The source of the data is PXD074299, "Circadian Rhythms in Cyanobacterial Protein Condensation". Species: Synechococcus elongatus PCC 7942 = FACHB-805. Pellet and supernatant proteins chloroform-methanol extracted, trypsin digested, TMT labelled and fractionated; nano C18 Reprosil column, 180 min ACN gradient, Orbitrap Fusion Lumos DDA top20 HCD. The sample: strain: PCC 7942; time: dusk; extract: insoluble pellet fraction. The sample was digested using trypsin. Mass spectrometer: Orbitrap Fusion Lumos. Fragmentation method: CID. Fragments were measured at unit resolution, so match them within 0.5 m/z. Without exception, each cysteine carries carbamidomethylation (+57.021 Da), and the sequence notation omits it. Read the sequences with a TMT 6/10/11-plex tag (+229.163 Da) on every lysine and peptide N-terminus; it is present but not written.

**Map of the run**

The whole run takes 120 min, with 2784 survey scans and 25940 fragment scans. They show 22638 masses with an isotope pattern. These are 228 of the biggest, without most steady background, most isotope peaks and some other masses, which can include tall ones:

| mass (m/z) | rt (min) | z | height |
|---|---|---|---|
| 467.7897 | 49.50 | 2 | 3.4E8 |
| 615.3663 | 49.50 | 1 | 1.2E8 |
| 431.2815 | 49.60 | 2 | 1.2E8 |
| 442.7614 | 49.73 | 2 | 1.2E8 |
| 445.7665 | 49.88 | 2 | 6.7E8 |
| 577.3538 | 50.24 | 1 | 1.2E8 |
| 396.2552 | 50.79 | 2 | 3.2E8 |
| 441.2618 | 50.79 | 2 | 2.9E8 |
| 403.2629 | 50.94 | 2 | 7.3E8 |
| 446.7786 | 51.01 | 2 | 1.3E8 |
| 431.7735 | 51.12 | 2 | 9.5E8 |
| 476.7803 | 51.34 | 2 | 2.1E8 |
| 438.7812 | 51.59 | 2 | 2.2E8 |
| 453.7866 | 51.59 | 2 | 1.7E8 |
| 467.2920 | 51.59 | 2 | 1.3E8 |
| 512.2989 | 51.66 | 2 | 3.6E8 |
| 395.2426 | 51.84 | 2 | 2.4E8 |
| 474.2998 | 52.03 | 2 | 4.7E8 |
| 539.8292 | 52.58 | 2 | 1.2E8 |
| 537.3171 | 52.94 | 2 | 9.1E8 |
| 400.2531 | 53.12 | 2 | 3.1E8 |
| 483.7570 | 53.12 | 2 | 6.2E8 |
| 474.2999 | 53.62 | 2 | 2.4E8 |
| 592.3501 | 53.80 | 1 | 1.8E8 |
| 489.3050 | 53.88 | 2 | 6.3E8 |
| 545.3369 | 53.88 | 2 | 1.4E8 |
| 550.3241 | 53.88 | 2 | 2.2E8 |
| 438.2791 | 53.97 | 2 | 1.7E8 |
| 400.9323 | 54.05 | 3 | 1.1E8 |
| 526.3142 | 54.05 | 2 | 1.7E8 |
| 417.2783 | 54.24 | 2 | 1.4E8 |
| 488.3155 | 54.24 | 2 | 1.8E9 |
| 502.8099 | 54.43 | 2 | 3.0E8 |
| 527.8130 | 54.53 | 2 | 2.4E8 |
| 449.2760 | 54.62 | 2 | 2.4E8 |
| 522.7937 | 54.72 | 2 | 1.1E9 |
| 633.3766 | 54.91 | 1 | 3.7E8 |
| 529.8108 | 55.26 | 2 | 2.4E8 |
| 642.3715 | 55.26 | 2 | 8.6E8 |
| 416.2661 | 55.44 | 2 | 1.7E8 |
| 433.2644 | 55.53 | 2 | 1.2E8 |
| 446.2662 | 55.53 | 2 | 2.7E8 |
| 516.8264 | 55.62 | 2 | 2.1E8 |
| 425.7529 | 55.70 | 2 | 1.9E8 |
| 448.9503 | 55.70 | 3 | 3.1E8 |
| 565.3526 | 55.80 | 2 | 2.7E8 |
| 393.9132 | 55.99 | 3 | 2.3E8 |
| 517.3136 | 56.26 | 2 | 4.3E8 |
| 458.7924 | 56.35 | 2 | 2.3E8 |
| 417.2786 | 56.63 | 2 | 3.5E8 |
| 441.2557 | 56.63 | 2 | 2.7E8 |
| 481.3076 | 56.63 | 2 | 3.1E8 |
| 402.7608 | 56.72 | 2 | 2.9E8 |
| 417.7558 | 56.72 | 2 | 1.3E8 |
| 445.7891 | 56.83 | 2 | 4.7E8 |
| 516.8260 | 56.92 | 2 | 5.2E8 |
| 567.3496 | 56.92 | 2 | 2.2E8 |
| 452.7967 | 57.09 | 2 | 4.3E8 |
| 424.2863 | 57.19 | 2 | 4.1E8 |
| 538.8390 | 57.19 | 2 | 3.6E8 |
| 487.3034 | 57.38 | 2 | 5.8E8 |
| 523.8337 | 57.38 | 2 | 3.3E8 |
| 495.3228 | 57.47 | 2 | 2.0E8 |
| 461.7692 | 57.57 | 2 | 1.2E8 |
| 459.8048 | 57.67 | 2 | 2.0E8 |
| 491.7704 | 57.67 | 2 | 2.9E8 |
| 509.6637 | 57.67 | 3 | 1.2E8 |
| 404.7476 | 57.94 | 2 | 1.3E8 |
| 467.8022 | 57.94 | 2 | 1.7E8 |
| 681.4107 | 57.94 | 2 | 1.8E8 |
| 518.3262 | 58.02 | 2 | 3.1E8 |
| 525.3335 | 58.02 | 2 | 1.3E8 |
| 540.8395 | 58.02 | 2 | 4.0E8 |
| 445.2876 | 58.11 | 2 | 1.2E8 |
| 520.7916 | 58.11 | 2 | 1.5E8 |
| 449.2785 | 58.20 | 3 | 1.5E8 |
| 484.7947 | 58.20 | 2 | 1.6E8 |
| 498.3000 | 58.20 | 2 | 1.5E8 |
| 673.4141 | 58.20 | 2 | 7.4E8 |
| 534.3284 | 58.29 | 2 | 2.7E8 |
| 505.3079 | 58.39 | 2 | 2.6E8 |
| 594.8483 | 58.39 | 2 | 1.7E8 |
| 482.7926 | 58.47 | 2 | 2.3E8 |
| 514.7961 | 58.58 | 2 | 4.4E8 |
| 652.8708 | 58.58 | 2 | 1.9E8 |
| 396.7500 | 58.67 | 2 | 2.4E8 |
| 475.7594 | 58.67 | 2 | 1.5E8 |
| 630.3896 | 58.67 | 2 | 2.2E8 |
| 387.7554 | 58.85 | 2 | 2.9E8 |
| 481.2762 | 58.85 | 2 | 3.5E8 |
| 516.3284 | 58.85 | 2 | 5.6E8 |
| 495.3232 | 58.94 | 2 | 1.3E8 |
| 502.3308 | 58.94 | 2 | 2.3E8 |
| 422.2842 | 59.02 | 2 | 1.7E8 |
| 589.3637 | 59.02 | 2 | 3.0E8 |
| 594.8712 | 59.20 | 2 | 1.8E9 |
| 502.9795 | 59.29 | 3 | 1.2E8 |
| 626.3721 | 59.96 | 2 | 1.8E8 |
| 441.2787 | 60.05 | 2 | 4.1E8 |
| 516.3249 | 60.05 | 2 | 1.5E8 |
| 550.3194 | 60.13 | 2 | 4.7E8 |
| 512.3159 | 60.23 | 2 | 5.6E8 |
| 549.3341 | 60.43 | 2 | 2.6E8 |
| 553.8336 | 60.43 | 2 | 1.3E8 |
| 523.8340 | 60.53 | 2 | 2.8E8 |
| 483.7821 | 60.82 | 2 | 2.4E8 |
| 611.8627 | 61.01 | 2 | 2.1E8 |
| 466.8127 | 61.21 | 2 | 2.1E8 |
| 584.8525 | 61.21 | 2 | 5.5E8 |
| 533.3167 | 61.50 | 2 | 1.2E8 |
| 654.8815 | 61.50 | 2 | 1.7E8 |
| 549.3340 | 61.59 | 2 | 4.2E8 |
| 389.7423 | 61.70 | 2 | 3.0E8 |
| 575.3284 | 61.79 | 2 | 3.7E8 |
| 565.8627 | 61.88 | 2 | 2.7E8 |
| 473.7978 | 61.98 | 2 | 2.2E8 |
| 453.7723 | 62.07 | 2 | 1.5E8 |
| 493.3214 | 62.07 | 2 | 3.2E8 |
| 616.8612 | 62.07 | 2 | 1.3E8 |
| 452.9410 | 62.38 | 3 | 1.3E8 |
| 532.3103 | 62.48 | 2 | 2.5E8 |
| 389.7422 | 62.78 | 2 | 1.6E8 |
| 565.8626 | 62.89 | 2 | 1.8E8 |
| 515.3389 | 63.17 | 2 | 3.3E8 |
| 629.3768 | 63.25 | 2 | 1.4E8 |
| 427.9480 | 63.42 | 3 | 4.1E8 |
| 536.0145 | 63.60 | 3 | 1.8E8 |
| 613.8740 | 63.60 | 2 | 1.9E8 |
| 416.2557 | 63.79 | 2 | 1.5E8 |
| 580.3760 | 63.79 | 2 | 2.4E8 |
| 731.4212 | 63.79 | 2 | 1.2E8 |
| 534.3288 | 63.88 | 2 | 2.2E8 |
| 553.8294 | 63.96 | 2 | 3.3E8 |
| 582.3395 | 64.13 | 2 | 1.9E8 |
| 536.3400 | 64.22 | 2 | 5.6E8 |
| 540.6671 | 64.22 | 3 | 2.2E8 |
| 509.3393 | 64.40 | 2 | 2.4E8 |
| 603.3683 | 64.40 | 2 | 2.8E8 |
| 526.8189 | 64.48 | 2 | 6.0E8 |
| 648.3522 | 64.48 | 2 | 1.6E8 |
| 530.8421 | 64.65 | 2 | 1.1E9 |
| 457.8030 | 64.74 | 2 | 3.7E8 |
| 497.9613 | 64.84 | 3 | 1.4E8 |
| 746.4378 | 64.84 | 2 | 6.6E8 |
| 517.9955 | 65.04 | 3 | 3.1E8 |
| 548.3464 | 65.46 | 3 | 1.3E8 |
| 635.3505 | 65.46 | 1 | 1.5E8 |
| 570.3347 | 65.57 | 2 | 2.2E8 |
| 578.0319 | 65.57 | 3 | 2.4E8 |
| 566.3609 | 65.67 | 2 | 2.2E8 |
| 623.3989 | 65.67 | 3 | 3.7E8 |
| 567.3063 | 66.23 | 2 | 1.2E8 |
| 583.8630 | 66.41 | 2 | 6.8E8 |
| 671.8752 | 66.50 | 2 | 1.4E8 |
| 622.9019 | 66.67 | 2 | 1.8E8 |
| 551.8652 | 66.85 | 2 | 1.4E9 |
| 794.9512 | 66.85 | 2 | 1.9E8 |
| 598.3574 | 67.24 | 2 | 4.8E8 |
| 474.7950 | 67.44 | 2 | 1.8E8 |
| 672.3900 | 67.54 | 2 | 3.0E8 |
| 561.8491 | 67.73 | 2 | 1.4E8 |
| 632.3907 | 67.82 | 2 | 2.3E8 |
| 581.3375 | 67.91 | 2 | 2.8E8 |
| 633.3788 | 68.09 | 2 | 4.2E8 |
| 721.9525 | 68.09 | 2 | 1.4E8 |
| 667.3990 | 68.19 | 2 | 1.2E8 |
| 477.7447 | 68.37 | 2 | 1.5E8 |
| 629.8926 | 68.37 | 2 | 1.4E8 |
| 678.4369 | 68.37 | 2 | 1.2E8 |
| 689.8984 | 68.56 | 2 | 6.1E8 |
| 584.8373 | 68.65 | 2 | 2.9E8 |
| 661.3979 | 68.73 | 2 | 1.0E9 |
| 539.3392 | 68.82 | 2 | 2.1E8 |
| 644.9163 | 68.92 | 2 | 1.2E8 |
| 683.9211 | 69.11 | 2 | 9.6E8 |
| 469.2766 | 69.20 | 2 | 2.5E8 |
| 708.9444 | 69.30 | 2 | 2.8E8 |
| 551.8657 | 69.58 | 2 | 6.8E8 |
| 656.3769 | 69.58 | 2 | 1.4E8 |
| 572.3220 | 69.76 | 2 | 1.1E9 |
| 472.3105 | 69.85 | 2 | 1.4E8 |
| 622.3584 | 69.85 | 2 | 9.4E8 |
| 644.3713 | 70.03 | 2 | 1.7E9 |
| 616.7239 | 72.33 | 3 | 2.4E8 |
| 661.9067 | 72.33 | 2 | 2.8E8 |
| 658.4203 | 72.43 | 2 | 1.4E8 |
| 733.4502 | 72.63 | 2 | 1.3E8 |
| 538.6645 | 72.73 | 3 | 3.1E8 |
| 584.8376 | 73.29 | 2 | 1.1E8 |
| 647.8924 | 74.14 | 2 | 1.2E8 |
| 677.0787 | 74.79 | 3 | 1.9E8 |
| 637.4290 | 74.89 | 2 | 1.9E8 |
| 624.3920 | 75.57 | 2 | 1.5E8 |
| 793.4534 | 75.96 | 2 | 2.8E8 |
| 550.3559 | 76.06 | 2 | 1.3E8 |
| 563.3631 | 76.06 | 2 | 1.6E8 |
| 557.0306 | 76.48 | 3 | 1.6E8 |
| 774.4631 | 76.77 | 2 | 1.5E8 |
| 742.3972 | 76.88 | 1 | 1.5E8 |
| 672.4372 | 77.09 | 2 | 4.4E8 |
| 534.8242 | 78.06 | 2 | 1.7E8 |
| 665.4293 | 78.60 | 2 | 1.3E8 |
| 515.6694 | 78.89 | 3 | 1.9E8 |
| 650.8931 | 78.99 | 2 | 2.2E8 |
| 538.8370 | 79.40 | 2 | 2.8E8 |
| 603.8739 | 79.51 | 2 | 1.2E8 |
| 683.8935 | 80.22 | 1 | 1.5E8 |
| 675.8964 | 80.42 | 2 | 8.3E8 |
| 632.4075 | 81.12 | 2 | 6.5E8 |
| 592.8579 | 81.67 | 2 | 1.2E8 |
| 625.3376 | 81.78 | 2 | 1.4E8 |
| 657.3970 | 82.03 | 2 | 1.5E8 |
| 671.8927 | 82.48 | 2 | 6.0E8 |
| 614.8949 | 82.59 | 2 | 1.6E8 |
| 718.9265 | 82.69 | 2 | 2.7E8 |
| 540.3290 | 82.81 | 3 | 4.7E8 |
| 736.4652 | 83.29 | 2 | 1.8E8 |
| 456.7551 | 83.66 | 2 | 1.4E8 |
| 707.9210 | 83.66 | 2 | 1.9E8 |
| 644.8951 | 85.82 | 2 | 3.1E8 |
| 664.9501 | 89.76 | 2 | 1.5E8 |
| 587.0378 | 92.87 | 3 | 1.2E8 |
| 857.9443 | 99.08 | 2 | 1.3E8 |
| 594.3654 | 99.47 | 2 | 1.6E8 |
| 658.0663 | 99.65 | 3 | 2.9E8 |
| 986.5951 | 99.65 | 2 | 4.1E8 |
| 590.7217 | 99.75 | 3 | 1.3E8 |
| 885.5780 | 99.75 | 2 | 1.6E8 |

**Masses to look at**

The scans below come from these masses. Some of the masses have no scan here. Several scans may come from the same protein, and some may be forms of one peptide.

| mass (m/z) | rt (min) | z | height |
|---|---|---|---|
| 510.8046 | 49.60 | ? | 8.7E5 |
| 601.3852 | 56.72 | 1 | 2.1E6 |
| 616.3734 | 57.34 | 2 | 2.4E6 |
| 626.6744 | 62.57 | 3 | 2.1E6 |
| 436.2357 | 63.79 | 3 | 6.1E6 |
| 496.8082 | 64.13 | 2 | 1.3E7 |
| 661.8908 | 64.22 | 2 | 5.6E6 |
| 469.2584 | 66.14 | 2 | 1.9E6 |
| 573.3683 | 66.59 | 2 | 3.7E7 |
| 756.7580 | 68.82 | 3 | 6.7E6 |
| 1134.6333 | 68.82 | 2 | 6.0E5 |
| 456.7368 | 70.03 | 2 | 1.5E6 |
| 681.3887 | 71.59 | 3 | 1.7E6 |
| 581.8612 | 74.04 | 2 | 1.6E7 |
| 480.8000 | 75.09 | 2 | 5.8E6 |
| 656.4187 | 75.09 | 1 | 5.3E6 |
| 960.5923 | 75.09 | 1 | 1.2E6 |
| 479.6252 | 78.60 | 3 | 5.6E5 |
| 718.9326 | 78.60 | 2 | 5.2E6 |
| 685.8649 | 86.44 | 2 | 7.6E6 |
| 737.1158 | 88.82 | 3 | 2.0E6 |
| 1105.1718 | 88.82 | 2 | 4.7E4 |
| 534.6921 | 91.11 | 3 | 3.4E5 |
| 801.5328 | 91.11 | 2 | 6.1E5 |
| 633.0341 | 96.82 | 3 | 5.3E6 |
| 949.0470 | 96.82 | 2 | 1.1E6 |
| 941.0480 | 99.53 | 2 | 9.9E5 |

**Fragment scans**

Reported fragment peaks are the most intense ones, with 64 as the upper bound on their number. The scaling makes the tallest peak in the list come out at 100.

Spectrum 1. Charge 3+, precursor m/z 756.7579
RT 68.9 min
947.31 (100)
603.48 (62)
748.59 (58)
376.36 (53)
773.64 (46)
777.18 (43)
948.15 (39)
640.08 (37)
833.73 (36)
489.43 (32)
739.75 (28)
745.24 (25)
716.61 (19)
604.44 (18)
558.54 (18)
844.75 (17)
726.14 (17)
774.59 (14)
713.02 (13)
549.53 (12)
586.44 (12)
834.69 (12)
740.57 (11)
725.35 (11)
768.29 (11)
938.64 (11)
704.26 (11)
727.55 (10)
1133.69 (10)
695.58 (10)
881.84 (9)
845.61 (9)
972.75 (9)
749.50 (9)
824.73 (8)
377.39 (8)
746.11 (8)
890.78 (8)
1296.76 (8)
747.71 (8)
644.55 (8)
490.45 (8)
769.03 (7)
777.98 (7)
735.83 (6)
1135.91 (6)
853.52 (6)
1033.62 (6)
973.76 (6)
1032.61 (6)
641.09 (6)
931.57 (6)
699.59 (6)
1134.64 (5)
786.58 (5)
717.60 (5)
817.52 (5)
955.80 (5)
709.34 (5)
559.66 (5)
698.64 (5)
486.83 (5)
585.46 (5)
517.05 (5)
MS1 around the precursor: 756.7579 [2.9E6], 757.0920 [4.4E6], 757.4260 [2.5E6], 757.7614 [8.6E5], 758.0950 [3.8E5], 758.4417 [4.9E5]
Sequences that fit:
- IQSTSANTTYQAGLNLK [99%]
Ions assigned:
y1	376.36
y1 M+1	377.39
y7(2+)	486.83
y2	489.43
y2 M+1	490.45
b8(2+)	517.05
b3 or b9-18(2+)	558.54
y3-18	585.46
y3-17	586.44
y3	603.48
y3 M+1	604.44
b10-18(2+)	640.08
y4-18	698.64
y4-17	699.59
b11(2+)	713.02
y4	716.61
b12-18(2+)	739.75
b12(2+)	748.59
y5	773.64
y5 M+1	774.59
b13(2+)	777.18
b6	817.52
b14-18(2+)	824.73
b14(2+)	833.73
y6	844.75
y6 M+1	845.61
b15-18(2+)	881.84
b15(2+) or y15-18(2+)	890.78
b7	931.57
b16(2+)	947.31
y7	972.75
y7 M+1	973.76
b8	1032.61
b9	1133.69
b9 M+1	1134.64
y8	1135.91
b10	1296.76

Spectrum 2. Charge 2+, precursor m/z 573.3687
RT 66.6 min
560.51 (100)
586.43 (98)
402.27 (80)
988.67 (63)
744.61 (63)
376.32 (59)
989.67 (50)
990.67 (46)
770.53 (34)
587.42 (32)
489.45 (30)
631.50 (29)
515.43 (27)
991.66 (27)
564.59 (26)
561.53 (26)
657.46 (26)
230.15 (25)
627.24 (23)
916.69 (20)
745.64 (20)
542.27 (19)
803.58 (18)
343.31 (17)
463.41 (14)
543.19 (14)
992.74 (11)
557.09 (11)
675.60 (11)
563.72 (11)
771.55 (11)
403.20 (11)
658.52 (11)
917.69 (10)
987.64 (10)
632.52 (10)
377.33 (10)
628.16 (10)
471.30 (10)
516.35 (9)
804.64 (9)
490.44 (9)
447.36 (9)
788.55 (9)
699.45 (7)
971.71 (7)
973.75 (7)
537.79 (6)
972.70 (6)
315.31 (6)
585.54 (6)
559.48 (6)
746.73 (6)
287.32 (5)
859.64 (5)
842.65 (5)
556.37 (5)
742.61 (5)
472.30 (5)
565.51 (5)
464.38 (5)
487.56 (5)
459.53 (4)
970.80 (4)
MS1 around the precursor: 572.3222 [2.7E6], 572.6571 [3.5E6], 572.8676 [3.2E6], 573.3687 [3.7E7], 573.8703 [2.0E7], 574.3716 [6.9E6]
Sequences that fit:
- GDLAALK [99%]
Ions assigned:
b1	287.32
y1	376.32
y1 M+1	377.33
b2	402.27
b2 M+1	403.20
y2	489.45
y2 M+1	490.44
b3	515.43
b3 M+1	516.35
y3	560.51
y3 M+1	561.53
prec-18(2+)	564.59
b4	586.43
b4 M+1	587.42
y4	631.50
y4 M+1	632.52
b5	657.46
b5 M+1	658.52
a6	742.61
y5	744.61
y5 M+1	745.64
b6	770.53
b6 M+1	771.55
y6-17	842.65
y6	859.64

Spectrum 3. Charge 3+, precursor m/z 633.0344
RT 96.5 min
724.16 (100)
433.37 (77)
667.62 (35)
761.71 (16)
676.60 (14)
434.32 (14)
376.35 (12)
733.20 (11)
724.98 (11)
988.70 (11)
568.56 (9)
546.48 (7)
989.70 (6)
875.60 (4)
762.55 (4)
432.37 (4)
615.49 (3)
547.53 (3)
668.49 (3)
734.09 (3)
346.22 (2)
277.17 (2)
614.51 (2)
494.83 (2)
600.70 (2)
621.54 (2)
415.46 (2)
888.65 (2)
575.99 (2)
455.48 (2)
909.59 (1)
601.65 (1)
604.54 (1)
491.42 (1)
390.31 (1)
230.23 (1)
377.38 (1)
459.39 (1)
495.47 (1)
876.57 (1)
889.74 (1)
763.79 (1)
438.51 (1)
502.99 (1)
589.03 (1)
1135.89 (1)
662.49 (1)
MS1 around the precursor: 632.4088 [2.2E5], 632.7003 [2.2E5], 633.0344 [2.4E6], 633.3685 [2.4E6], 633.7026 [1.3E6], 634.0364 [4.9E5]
Sequences that fit:
- YLQQLIM[Oxidation]ESLGK [99%]
Ions assigned:
y1	376.35
y1 M+1	377.38
y2	433.37
y2 M+1	434.32
b6(2+)	494.83
y3	546.48
y3 M+1	547.53
y8(2+) or b7(2+)	568.56
y4-18	615.49
b9-18(2+)	667.62
b9(2+)	676.60
b10-18(2+)	724.16
b10(2+)	733.20
b11(2+)	761.71
b5	875.60
b5 M+1	876.57
y6	909.59
b6	988.70
b6 M+1	989.70

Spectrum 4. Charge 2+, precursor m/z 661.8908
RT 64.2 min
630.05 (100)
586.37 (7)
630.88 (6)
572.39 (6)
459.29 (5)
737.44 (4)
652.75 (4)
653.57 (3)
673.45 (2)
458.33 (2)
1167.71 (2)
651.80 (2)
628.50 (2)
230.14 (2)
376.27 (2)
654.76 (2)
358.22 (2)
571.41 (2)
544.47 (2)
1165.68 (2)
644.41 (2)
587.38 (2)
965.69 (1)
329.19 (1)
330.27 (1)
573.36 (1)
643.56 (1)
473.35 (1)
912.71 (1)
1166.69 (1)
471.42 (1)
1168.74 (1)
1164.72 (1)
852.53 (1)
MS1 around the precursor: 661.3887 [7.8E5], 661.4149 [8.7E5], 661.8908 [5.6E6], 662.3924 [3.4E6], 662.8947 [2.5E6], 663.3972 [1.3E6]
Sequences that fit:
- QIDLTM[Oxidation]K [90%]
Ions assigned:
y1	376.27
b3	586.37
b3 M+1	587.38
prec-18(2+)	652.75
y4	737.44

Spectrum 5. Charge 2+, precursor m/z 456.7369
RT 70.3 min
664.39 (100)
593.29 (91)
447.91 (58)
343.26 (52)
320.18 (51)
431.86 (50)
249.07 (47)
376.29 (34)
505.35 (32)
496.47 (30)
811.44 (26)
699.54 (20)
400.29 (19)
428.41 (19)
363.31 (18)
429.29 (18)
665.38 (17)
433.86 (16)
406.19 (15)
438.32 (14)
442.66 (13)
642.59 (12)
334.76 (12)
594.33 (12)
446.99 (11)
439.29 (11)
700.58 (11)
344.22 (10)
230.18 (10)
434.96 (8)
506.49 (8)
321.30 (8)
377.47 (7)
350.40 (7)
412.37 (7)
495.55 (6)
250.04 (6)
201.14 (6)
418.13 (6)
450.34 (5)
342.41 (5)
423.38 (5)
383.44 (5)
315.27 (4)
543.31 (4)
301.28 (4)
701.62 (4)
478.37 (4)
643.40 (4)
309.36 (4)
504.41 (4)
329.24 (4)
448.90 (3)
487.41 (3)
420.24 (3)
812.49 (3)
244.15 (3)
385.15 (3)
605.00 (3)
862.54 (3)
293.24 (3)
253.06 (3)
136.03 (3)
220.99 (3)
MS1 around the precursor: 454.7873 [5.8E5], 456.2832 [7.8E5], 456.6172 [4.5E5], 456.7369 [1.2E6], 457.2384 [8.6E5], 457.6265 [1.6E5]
Sequences that fit: not identified

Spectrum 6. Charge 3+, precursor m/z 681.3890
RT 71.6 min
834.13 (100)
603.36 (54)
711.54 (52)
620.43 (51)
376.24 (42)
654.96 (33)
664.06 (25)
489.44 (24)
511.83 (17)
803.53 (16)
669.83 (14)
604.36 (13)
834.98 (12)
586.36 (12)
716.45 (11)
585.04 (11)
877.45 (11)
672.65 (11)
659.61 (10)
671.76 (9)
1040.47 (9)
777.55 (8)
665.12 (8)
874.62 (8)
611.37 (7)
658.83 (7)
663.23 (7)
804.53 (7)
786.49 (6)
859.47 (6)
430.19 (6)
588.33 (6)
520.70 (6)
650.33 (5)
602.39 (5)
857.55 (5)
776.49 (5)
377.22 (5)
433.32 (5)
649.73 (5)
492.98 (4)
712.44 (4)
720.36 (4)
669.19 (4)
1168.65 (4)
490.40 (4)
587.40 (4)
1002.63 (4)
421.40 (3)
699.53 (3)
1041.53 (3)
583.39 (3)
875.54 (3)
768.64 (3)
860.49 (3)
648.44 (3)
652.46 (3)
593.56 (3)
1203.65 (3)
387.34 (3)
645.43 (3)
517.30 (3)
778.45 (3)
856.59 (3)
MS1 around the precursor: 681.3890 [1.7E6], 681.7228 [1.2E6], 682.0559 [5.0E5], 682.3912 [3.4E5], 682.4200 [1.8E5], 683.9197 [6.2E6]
Sequences that fit:
- SLSASTTYQASLNLK [99%]
Ions assigned:
y1	376.24
y1 M+1	377.22
y2 or a3	489.44
b8-18(2+)	511.83
b3	517.30
b8(2+)	520.70
y8(2+)	583.39
b9(2+)	585.04
y3-17	586.36
y3-17 M+1	587.40
b4	588.33
y3	603.36
y3 M+1	604.36
b10(2+)	620.43
b11-18(2+)	654.96
b11(2+)	664.06
b12-18(2+)	711.54
y4	716.45
b12(2+)	720.36
b6	776.49
y5-17	786.49
y5	803.53
y5 M+1	804.53
b14(2+)	834.13
y6-18	856.59
b7-18	859.47
b7-18 M+1	860.49
y6	874.62
y6 M+1	875.54
b7	877.45
y7	1002.63
b8	1040.47
b8 M+1	1041.53
b9	1168.65

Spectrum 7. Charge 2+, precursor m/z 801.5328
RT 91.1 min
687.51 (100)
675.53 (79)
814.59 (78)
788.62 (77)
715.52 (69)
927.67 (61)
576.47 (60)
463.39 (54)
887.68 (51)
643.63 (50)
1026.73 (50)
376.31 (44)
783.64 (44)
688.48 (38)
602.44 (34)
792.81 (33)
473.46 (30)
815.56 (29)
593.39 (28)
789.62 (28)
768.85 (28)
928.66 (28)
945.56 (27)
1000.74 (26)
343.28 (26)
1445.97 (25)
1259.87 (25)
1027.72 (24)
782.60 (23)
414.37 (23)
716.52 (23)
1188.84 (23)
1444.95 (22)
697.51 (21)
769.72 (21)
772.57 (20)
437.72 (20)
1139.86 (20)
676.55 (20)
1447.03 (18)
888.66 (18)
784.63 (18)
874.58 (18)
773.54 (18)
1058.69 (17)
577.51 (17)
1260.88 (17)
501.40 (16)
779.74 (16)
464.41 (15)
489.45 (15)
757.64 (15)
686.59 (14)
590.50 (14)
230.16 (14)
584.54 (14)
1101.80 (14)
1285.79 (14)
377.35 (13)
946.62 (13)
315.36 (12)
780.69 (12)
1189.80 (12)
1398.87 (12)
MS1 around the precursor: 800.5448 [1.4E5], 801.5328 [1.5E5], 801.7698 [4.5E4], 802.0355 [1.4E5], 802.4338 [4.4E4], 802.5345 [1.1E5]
Sequences that fit:
- LASTLVIVISK [99%]
Ions assigned:
a1	315.36
b1	343.28
y1	376.31
y1 M+1	377.35
b2	414.37
y2	463.39
y2 M+1	464.41
a3	473.46
b3	501.40
y3	576.47
y3 M+1	577.51
b4	602.44
y4	675.53
y4 M+1	676.55
b5-18	697.51
b5	715.52
b5 M+1	716.52
y5	788.62
y5 M+1	789.62
prec-18(2+)	792.81
b6	814.59
b6 M+1	815.56
y6	887.68
y6 M+1	888.66
b7	927.67
b7 M+1	928.66
y7	1000.74
b8	1026.73
b8 M+1	1027.72
y8	1101.80
b9	1139.86
y9	1188.84
y9 M+1	1189.80
y10	1259.87
y10 M+1	1260.88

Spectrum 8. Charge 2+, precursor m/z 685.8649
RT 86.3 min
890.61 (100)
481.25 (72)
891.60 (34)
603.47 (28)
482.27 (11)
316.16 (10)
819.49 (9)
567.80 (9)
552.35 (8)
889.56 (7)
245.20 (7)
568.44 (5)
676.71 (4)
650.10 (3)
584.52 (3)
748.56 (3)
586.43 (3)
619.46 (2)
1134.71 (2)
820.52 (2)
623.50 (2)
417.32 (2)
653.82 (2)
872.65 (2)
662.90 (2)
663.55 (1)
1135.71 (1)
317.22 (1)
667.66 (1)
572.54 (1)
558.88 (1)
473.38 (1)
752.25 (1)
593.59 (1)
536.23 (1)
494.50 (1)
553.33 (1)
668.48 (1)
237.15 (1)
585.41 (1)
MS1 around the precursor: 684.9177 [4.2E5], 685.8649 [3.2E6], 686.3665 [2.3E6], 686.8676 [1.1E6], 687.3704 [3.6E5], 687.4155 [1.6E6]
Sequences that fit:
- LLYEAAPM[Oxidation]AF [95%]
Ions assigned:
y4	481.25
y4 M+1	482.27
y5	552.35
y5 M+1	553.33
b3	619.46
y6	623.50
b4	748.56
b5	819.49
b5 M+1	820.52
b6	890.61
b6 M+1	891.60
b8	1134.71
b8 M+1	1135.71

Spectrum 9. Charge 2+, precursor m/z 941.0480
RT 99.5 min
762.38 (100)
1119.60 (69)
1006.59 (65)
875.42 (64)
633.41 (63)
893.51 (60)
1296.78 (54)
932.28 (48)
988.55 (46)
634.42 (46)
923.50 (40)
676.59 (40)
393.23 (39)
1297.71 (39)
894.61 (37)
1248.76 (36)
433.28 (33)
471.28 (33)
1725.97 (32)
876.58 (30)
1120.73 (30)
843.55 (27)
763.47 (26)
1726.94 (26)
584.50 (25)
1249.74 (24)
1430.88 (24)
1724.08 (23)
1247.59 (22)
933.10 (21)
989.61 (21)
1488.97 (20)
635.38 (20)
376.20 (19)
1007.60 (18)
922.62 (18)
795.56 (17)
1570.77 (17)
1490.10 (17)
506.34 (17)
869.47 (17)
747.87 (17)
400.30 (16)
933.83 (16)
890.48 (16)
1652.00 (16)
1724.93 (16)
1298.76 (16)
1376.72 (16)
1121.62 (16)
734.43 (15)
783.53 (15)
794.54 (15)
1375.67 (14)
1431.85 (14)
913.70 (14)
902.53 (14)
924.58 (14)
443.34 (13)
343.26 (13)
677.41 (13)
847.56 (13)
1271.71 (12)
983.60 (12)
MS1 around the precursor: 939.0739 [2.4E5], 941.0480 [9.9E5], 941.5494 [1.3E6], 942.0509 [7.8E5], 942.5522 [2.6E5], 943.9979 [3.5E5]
Against scan 3, this peptide measures about 16.00 Da lighter. The peaks in common include scan 3's b5, b6, y1 and y2. Shifted by that mass: that scan's y6 to 893.51.
Sequences that fit:
- YLQQLIMESLGK [99%]
Ions assigned:
y1	376.20
b1	393.23
y2	433.28
b2	506.34
y4	633.41
a4	734.43
b4 or y5	762.38
a5	847.56
b5	875.42
b5 M+1	876.58
y6	893.51
y6 M+1	894.61
prec-18(2+)	932.28
b6	988.55
b6 M+1	989.61
y7	1006.59
y7 M+1	1007.60
y8 or b7	1119.60
y9	1247.59
b8	1248.76
b8 M+1	1249.74
y10	1375.67
y11	1488.97
y11 M+1	1490.10

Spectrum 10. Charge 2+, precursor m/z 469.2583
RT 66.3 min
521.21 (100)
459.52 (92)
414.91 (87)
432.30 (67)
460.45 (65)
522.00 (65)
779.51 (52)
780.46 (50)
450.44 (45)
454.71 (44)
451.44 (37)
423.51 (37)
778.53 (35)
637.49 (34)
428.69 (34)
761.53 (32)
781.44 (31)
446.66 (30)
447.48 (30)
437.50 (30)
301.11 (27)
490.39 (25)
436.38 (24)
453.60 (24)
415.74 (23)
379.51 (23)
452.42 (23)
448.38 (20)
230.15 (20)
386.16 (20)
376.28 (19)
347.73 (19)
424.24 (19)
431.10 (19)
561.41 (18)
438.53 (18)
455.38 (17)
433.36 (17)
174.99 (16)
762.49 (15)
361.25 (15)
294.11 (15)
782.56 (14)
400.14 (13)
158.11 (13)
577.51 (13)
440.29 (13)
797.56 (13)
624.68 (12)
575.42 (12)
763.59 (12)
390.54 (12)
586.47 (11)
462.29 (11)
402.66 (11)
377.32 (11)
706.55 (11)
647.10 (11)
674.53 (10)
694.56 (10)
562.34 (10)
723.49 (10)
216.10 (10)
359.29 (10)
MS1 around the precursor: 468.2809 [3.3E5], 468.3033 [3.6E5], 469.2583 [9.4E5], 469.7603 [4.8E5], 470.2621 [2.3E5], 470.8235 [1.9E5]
Sequences that fit: unknown

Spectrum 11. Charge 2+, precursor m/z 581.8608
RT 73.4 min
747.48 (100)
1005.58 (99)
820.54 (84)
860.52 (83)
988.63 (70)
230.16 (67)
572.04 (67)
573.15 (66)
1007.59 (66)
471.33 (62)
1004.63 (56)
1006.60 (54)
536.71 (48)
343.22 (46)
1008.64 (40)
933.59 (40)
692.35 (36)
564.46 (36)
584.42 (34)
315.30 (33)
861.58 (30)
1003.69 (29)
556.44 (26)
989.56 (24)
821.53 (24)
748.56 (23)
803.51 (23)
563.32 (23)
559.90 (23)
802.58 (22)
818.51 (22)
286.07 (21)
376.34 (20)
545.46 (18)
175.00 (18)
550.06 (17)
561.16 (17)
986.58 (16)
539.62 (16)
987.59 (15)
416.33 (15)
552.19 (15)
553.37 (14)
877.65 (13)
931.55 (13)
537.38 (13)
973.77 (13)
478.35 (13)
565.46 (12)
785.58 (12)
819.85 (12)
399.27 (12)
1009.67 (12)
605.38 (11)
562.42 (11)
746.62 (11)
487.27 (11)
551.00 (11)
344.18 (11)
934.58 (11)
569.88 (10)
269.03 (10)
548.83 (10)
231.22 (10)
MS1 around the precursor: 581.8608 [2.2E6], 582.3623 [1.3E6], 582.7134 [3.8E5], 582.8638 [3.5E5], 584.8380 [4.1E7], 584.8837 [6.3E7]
Sequences that fit:
- LQLYLQR [99%]
Ions assigned:
y1	175.00
a1	315.30
b1	343.22
y3-17	399.27
y3	416.33
b2	471.33
a3	556.44
b3	584.42
y5	692.35
b4	747.48
b4 M+1	748.56
y6-17	803.51
y6	820.54
y6 M+1	821.53
b5	860.52
b5 M+1	861.58
b6	988.63
b6 M+1	989.56

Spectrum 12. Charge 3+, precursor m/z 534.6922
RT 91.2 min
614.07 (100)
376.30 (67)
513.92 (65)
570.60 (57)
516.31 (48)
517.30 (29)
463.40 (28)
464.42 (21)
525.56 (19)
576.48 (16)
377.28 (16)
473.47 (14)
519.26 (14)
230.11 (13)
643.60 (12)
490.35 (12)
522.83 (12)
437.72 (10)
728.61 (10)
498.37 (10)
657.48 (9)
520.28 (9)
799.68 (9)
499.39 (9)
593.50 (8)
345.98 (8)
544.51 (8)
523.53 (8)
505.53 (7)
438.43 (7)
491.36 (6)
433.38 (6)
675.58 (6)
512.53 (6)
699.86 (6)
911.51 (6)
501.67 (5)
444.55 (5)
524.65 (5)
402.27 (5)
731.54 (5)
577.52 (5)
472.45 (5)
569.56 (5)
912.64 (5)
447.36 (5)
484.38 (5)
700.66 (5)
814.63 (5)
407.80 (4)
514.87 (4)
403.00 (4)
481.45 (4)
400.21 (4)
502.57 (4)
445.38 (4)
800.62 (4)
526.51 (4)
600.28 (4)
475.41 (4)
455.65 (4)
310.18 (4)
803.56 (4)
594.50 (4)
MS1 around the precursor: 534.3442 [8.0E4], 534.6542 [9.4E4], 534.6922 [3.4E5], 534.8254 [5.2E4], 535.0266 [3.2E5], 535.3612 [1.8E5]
Same neutral mass as scan 7, in a different charge state and at about the same time. The peaks in common include scan 7's b6, y1, y2, y3 and y4.
Sequences that fit:
- LASTLVIVISK [99%]
Ions assigned:
y1	376.30
y1 M+1	377.28
y6(2+)	444.55
y2	463.40
a3	473.47
b8(2+)	513.92
b9(2+)	570.60
y3	576.48
y3 M+1	577.52
b10(2+)	614.07
y4-18	657.48
y4	675.58
b6	814.63

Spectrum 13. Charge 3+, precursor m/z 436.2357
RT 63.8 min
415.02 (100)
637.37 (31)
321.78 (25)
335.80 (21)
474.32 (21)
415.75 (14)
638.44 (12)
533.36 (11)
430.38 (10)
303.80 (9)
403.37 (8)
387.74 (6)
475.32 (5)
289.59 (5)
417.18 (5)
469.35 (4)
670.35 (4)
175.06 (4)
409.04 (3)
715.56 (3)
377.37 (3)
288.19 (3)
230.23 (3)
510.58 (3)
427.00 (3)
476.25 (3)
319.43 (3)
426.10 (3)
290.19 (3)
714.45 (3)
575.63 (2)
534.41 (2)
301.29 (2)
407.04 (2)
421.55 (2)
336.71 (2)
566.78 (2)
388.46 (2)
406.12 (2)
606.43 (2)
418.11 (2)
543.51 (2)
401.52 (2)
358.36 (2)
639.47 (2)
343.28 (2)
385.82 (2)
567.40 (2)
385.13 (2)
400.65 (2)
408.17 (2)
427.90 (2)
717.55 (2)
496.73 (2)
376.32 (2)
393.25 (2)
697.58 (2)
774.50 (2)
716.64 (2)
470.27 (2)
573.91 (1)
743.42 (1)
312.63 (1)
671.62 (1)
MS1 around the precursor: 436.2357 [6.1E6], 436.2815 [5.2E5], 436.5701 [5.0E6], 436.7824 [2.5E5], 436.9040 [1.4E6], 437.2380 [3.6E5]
Sequences that fit:
- M[Oxidation]VGHYWLR [99%]
Ions assigned:
y1	175.06
y2	288.19
b4(2+)	335.80
b1	377.37
y5(2+)	387.74
b5(2+)	417.18
prec-18(3+)	430.38
y3	474.32
y3 M+1	475.32
b3	533.36
b3 M+1	534.41
b7(2+)	566.78
y4	637.37
y4 M+1	638.44
b4	670.35

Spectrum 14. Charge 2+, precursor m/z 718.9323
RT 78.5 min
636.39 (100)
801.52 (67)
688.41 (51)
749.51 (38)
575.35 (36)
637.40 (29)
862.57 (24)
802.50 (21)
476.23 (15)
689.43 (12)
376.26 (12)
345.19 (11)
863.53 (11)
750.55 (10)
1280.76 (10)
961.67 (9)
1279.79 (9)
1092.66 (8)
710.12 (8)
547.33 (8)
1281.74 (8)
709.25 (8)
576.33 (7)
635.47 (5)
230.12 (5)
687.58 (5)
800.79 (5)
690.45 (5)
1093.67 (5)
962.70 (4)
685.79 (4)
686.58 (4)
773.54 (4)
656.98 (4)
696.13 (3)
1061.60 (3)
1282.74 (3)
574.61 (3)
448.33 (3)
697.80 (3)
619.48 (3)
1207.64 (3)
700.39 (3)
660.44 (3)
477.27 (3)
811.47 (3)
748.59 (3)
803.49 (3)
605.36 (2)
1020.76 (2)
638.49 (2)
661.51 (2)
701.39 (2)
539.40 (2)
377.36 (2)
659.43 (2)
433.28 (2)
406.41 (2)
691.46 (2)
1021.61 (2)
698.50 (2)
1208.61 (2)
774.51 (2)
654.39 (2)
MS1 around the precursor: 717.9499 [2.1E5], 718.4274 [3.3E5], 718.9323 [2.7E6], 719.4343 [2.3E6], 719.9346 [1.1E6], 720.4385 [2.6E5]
Sequences that fit:
- DMVILPYK [99%]
Ions assigned:
b1	345.19
y1	376.26
y1 M+1	377.36
a2	448.33
b2	476.23
b2 M+1	477.27
y2	539.40
a3	547.33
b3	575.35
b3 M+1	576.33
y3	636.39
y3 M+1	637.40
a4	660.44
b4	688.41
b4 M+1	689.43
prec-18(2+)	710.12
y4	749.51
y4 M+1	750.55
a5	773.54
b5	801.52
b5 M+1	802.50
y5	862.57
y5 M+1	863.53
y6	961.67
y6 M+1	962.70
b7	1061.60
y7	1092.66
y7 M+1	1093.67

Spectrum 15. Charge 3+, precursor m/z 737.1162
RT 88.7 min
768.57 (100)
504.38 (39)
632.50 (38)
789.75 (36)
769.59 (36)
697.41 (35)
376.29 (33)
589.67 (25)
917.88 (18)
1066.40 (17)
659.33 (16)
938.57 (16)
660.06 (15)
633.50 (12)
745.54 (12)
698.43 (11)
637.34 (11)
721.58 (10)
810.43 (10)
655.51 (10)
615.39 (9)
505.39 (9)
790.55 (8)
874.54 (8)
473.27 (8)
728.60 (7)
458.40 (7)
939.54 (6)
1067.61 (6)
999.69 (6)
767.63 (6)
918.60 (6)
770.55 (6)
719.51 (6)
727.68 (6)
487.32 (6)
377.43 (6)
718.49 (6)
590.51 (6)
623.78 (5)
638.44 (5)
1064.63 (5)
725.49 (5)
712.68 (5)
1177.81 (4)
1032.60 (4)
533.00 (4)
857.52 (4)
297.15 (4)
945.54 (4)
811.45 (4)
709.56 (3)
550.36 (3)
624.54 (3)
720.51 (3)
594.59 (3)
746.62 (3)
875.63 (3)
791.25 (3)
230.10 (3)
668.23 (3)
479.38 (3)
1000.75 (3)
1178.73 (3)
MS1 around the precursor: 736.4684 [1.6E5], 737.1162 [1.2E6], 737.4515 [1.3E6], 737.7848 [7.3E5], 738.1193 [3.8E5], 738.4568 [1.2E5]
Sequences that fit:
- AQLLIPAQLSAELQQK [99%]
Ions assigned:
y1	376.29
y1 M+1	377.43
y2-17	487.32
y2	504.38
y2 M+1	505.39
b8(2+)	533.00
b9(2+)	589.67
y3-17	615.39
y3	632.50
y3 M+1	633.50
y9(2+)	637.34
b4	655.51
y11(2+)	721.58
y4	745.54
y4 M+1	746.62
b5	768.57
b5 M+1	769.59
b13(2+)	789.75
y5-17	857.52
y5	874.54
y5 M+1	875.63
b15(2+)	917.88
b7-18	918.60
y6	945.54
y7	1032.60
b8	1064.63
b9	1177.81
b9 M+1	1178.73

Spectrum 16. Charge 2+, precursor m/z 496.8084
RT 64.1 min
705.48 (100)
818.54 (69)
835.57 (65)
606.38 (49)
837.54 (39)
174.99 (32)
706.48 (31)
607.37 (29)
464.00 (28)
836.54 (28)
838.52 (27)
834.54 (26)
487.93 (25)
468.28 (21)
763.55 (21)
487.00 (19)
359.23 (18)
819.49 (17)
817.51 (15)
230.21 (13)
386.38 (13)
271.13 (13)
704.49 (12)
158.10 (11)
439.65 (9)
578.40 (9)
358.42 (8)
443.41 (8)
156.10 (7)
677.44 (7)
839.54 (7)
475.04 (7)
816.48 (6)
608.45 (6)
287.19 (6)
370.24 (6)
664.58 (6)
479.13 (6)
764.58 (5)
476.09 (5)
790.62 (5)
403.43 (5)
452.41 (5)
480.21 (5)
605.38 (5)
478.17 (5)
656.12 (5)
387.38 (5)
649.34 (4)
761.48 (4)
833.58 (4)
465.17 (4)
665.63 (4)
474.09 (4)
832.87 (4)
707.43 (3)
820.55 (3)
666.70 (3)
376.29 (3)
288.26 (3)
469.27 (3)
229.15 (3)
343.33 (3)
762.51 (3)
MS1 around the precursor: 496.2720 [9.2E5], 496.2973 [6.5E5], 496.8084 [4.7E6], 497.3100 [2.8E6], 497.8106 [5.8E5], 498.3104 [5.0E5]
Sequences that fit:
- GVGYVLR [80%]
- GVGYVIR [20%]
The sequence fits with Ile and with Leu.
Ions assigned, assuming the first:
y1-17	158.10
y1	174.99
y2-17	271.13
b1	287.19
y2	288.26
a2	358.42
y3-17	370.24
b2	386.38
b3	443.41
prec-18(2+)	487.93
a4	578.40
b4	606.38
y5	607.37
y5 M+1	608.45
a5	677.44
b5	705.48
y6	706.48
y6 M+1	707.43
b6	818.54
b6 M+1	819.49

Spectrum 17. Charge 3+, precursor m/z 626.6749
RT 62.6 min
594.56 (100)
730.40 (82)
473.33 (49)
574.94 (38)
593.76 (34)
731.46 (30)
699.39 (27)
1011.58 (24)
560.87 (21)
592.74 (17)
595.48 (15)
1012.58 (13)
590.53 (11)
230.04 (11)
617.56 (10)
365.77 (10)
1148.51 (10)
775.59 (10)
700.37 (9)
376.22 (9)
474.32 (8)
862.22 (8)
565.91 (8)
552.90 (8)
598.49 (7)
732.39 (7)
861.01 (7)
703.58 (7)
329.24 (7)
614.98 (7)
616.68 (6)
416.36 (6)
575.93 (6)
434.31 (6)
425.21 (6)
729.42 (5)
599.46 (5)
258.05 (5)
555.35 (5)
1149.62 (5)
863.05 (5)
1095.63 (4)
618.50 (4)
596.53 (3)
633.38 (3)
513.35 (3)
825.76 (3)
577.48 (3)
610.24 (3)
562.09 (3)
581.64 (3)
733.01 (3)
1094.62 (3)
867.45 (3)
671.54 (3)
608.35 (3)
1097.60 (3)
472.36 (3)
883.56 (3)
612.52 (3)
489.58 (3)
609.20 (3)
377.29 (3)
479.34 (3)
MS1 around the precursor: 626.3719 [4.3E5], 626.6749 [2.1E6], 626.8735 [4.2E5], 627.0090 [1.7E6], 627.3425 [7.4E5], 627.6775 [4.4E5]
Sequences that fit:
- VSPWPSQHPCPK [99%]
Ions assigned:
b1	329.24
y4(2+)	365.77
y1	376.22
y1 M+1	377.29
b2	416.36
y2	473.33
y2 M+1	474.32
b3	513.35
b8(2+)	574.94
y8(2+)	590.53
y3	633.38
b4	699.39
b4 M+1	700.37
b10(2+)	703.58
y4	730.40
y4 M+1	731.46
y11(2+)	775.59
y5	867.45
b6	883.56
b7	1011.58
b7 M+1	1012.58
b8	1148.51
b8 M+1	1149.62

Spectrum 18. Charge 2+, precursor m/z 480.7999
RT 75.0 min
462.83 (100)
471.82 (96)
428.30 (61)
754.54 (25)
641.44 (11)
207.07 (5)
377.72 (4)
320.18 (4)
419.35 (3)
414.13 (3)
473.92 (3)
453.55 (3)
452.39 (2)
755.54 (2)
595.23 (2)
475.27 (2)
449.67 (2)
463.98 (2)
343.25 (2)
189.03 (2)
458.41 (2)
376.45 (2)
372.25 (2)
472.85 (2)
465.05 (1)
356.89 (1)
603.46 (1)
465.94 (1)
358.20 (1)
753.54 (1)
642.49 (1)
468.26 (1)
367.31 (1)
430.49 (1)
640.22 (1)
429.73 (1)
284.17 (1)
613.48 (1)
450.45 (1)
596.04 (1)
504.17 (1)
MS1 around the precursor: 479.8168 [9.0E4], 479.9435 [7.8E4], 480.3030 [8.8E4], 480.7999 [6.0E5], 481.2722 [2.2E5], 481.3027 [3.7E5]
Sequences that fit:
- QLGLLTS [85%]
- something unlisted [15%]
Ions assigned:
y2	207.07
y3	320.18
prec-18(2+)	471.82
b4	641.44
b4 M+1	642.49
b5	754.54
b5 M+1	755.54

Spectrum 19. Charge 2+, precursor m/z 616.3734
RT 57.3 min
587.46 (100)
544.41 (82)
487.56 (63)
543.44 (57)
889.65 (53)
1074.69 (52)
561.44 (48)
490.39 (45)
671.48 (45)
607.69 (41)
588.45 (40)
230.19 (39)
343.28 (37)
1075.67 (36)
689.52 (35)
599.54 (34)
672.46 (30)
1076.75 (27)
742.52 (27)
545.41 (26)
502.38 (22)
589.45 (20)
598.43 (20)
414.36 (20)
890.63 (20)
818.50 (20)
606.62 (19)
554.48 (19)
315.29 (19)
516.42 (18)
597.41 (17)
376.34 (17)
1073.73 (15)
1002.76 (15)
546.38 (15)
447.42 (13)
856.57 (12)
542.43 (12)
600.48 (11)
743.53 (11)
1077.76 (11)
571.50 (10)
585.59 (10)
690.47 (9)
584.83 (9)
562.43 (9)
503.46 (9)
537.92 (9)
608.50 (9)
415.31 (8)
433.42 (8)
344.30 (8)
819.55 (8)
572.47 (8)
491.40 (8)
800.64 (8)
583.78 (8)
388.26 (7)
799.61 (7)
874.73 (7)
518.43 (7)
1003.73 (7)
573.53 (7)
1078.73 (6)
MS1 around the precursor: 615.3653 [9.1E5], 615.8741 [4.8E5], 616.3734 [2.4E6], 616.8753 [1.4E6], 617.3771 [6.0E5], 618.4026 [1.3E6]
Sequences that fit:
- LAEQAGGK [99%]
Ions assigned:
a1	315.29
b1	343.28
y1	376.34
b2	414.36
y2	433.42
y3	490.39
y3 M+1	491.40
b3	543.44
y4	561.44
y4 M+1	562.43
prec-18(2+)	607.69
b4	671.48
y5	689.52
y5 M+1	690.47
b5	742.52
b5 M+1	743.53
b6	799.61
y6-18	800.64
y6	818.50
y6 M+1	819.55
b7	856.57
y7	889.65
y7 M+1	890.63

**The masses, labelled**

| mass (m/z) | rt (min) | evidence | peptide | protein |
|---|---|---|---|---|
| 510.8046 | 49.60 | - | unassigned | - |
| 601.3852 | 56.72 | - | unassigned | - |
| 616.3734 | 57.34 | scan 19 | LAEQAGGK | fbp |
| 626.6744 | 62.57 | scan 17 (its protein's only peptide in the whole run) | VSPWPSQHPCPK | Uncharacterized protein (Q31PJ0) (rests on one peptide) |
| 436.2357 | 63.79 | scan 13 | M[Oxidation]VGHYWLR | pgi |
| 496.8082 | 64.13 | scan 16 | GVGYVLR (I or L uncertain) | nblR |
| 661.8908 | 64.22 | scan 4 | QIDLTM[Oxidation]K | nblR |
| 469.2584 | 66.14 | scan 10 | unassigned | - |
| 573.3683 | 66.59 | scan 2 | GDLAALK | Ester cyclase (Q31QW3) |
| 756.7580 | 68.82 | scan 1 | IQSTSANTTYQAGLNLK | Uncharacterized protein (Q31RG9) |
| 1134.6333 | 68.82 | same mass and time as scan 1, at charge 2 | IQSTSANTTYQAGLNLK | Uncharacterized protein (Q31RG9) |
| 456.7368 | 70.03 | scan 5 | unassigned | - |
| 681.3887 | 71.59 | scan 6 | SLSASTTYQASLNLK | a variant or close relative of Uncharacterized protein (Q31RG9) |
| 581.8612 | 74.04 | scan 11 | LQLYLQR | nblR |
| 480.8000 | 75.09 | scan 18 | QLGLLTS | Ester cyclase (Q31QW3) |
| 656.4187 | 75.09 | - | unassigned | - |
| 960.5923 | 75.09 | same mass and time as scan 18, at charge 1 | QLGLLTS | Ester cyclase (Q31QW3) |
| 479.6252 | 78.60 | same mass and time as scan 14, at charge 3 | DMVILPYK | pgi |
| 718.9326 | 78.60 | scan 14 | DMVILPYK | pgi |
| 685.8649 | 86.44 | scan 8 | LLYEAAPM[Oxidation]AF | fbp |
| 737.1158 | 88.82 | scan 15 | AQLLIPAQLSAELQQK | ddl |
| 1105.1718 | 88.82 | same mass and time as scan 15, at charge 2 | AQLLIPAQLSAELQQK | ddl |
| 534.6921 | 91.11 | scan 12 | LASTLVIVISK | pgi |
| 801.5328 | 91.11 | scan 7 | LASTLVIVISK | pgi |
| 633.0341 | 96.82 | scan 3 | YLQQLIM[Oxidation]ESLGK | pgi |
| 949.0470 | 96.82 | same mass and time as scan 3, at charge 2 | YLQQLIM[Oxidation]ESLGK | pgi |
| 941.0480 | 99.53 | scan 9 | YLQQLIMESLGK | pgi |

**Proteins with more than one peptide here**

- Scans 1 and 6: 2 peptides of Uncharacterized protein (Synpcc7942_0318, Q31RG9) or of its close relatives.
- Scans 2 and 18: 2 peptides of Ester cyclase (Synpcc7942_0524, Q31QW3). These scans cover residues 21-27 and 129-135 of its 135 residues.
- Scans 3, 7, 9, 12, 13 and 14: 4 peptides of Glucose-6-phosphate isomerase (pgi, Q31LL0). These scans cover residues 66-73, 167-177, 299-306 and 315-326 of its 528 residues.
- Scans 4, 11 and 16: 3 peptides of Response regulator NblR (nblR, O68523). These scans cover residues 118-124, 152-158 and 220-226 of its 228 residues.
- Scans 8 and 19: 2 peptides of Fructose-1,6-bisphosphatase class 1 (fbp, Q59943). These scans cover residues 285-302 of its 344 residues.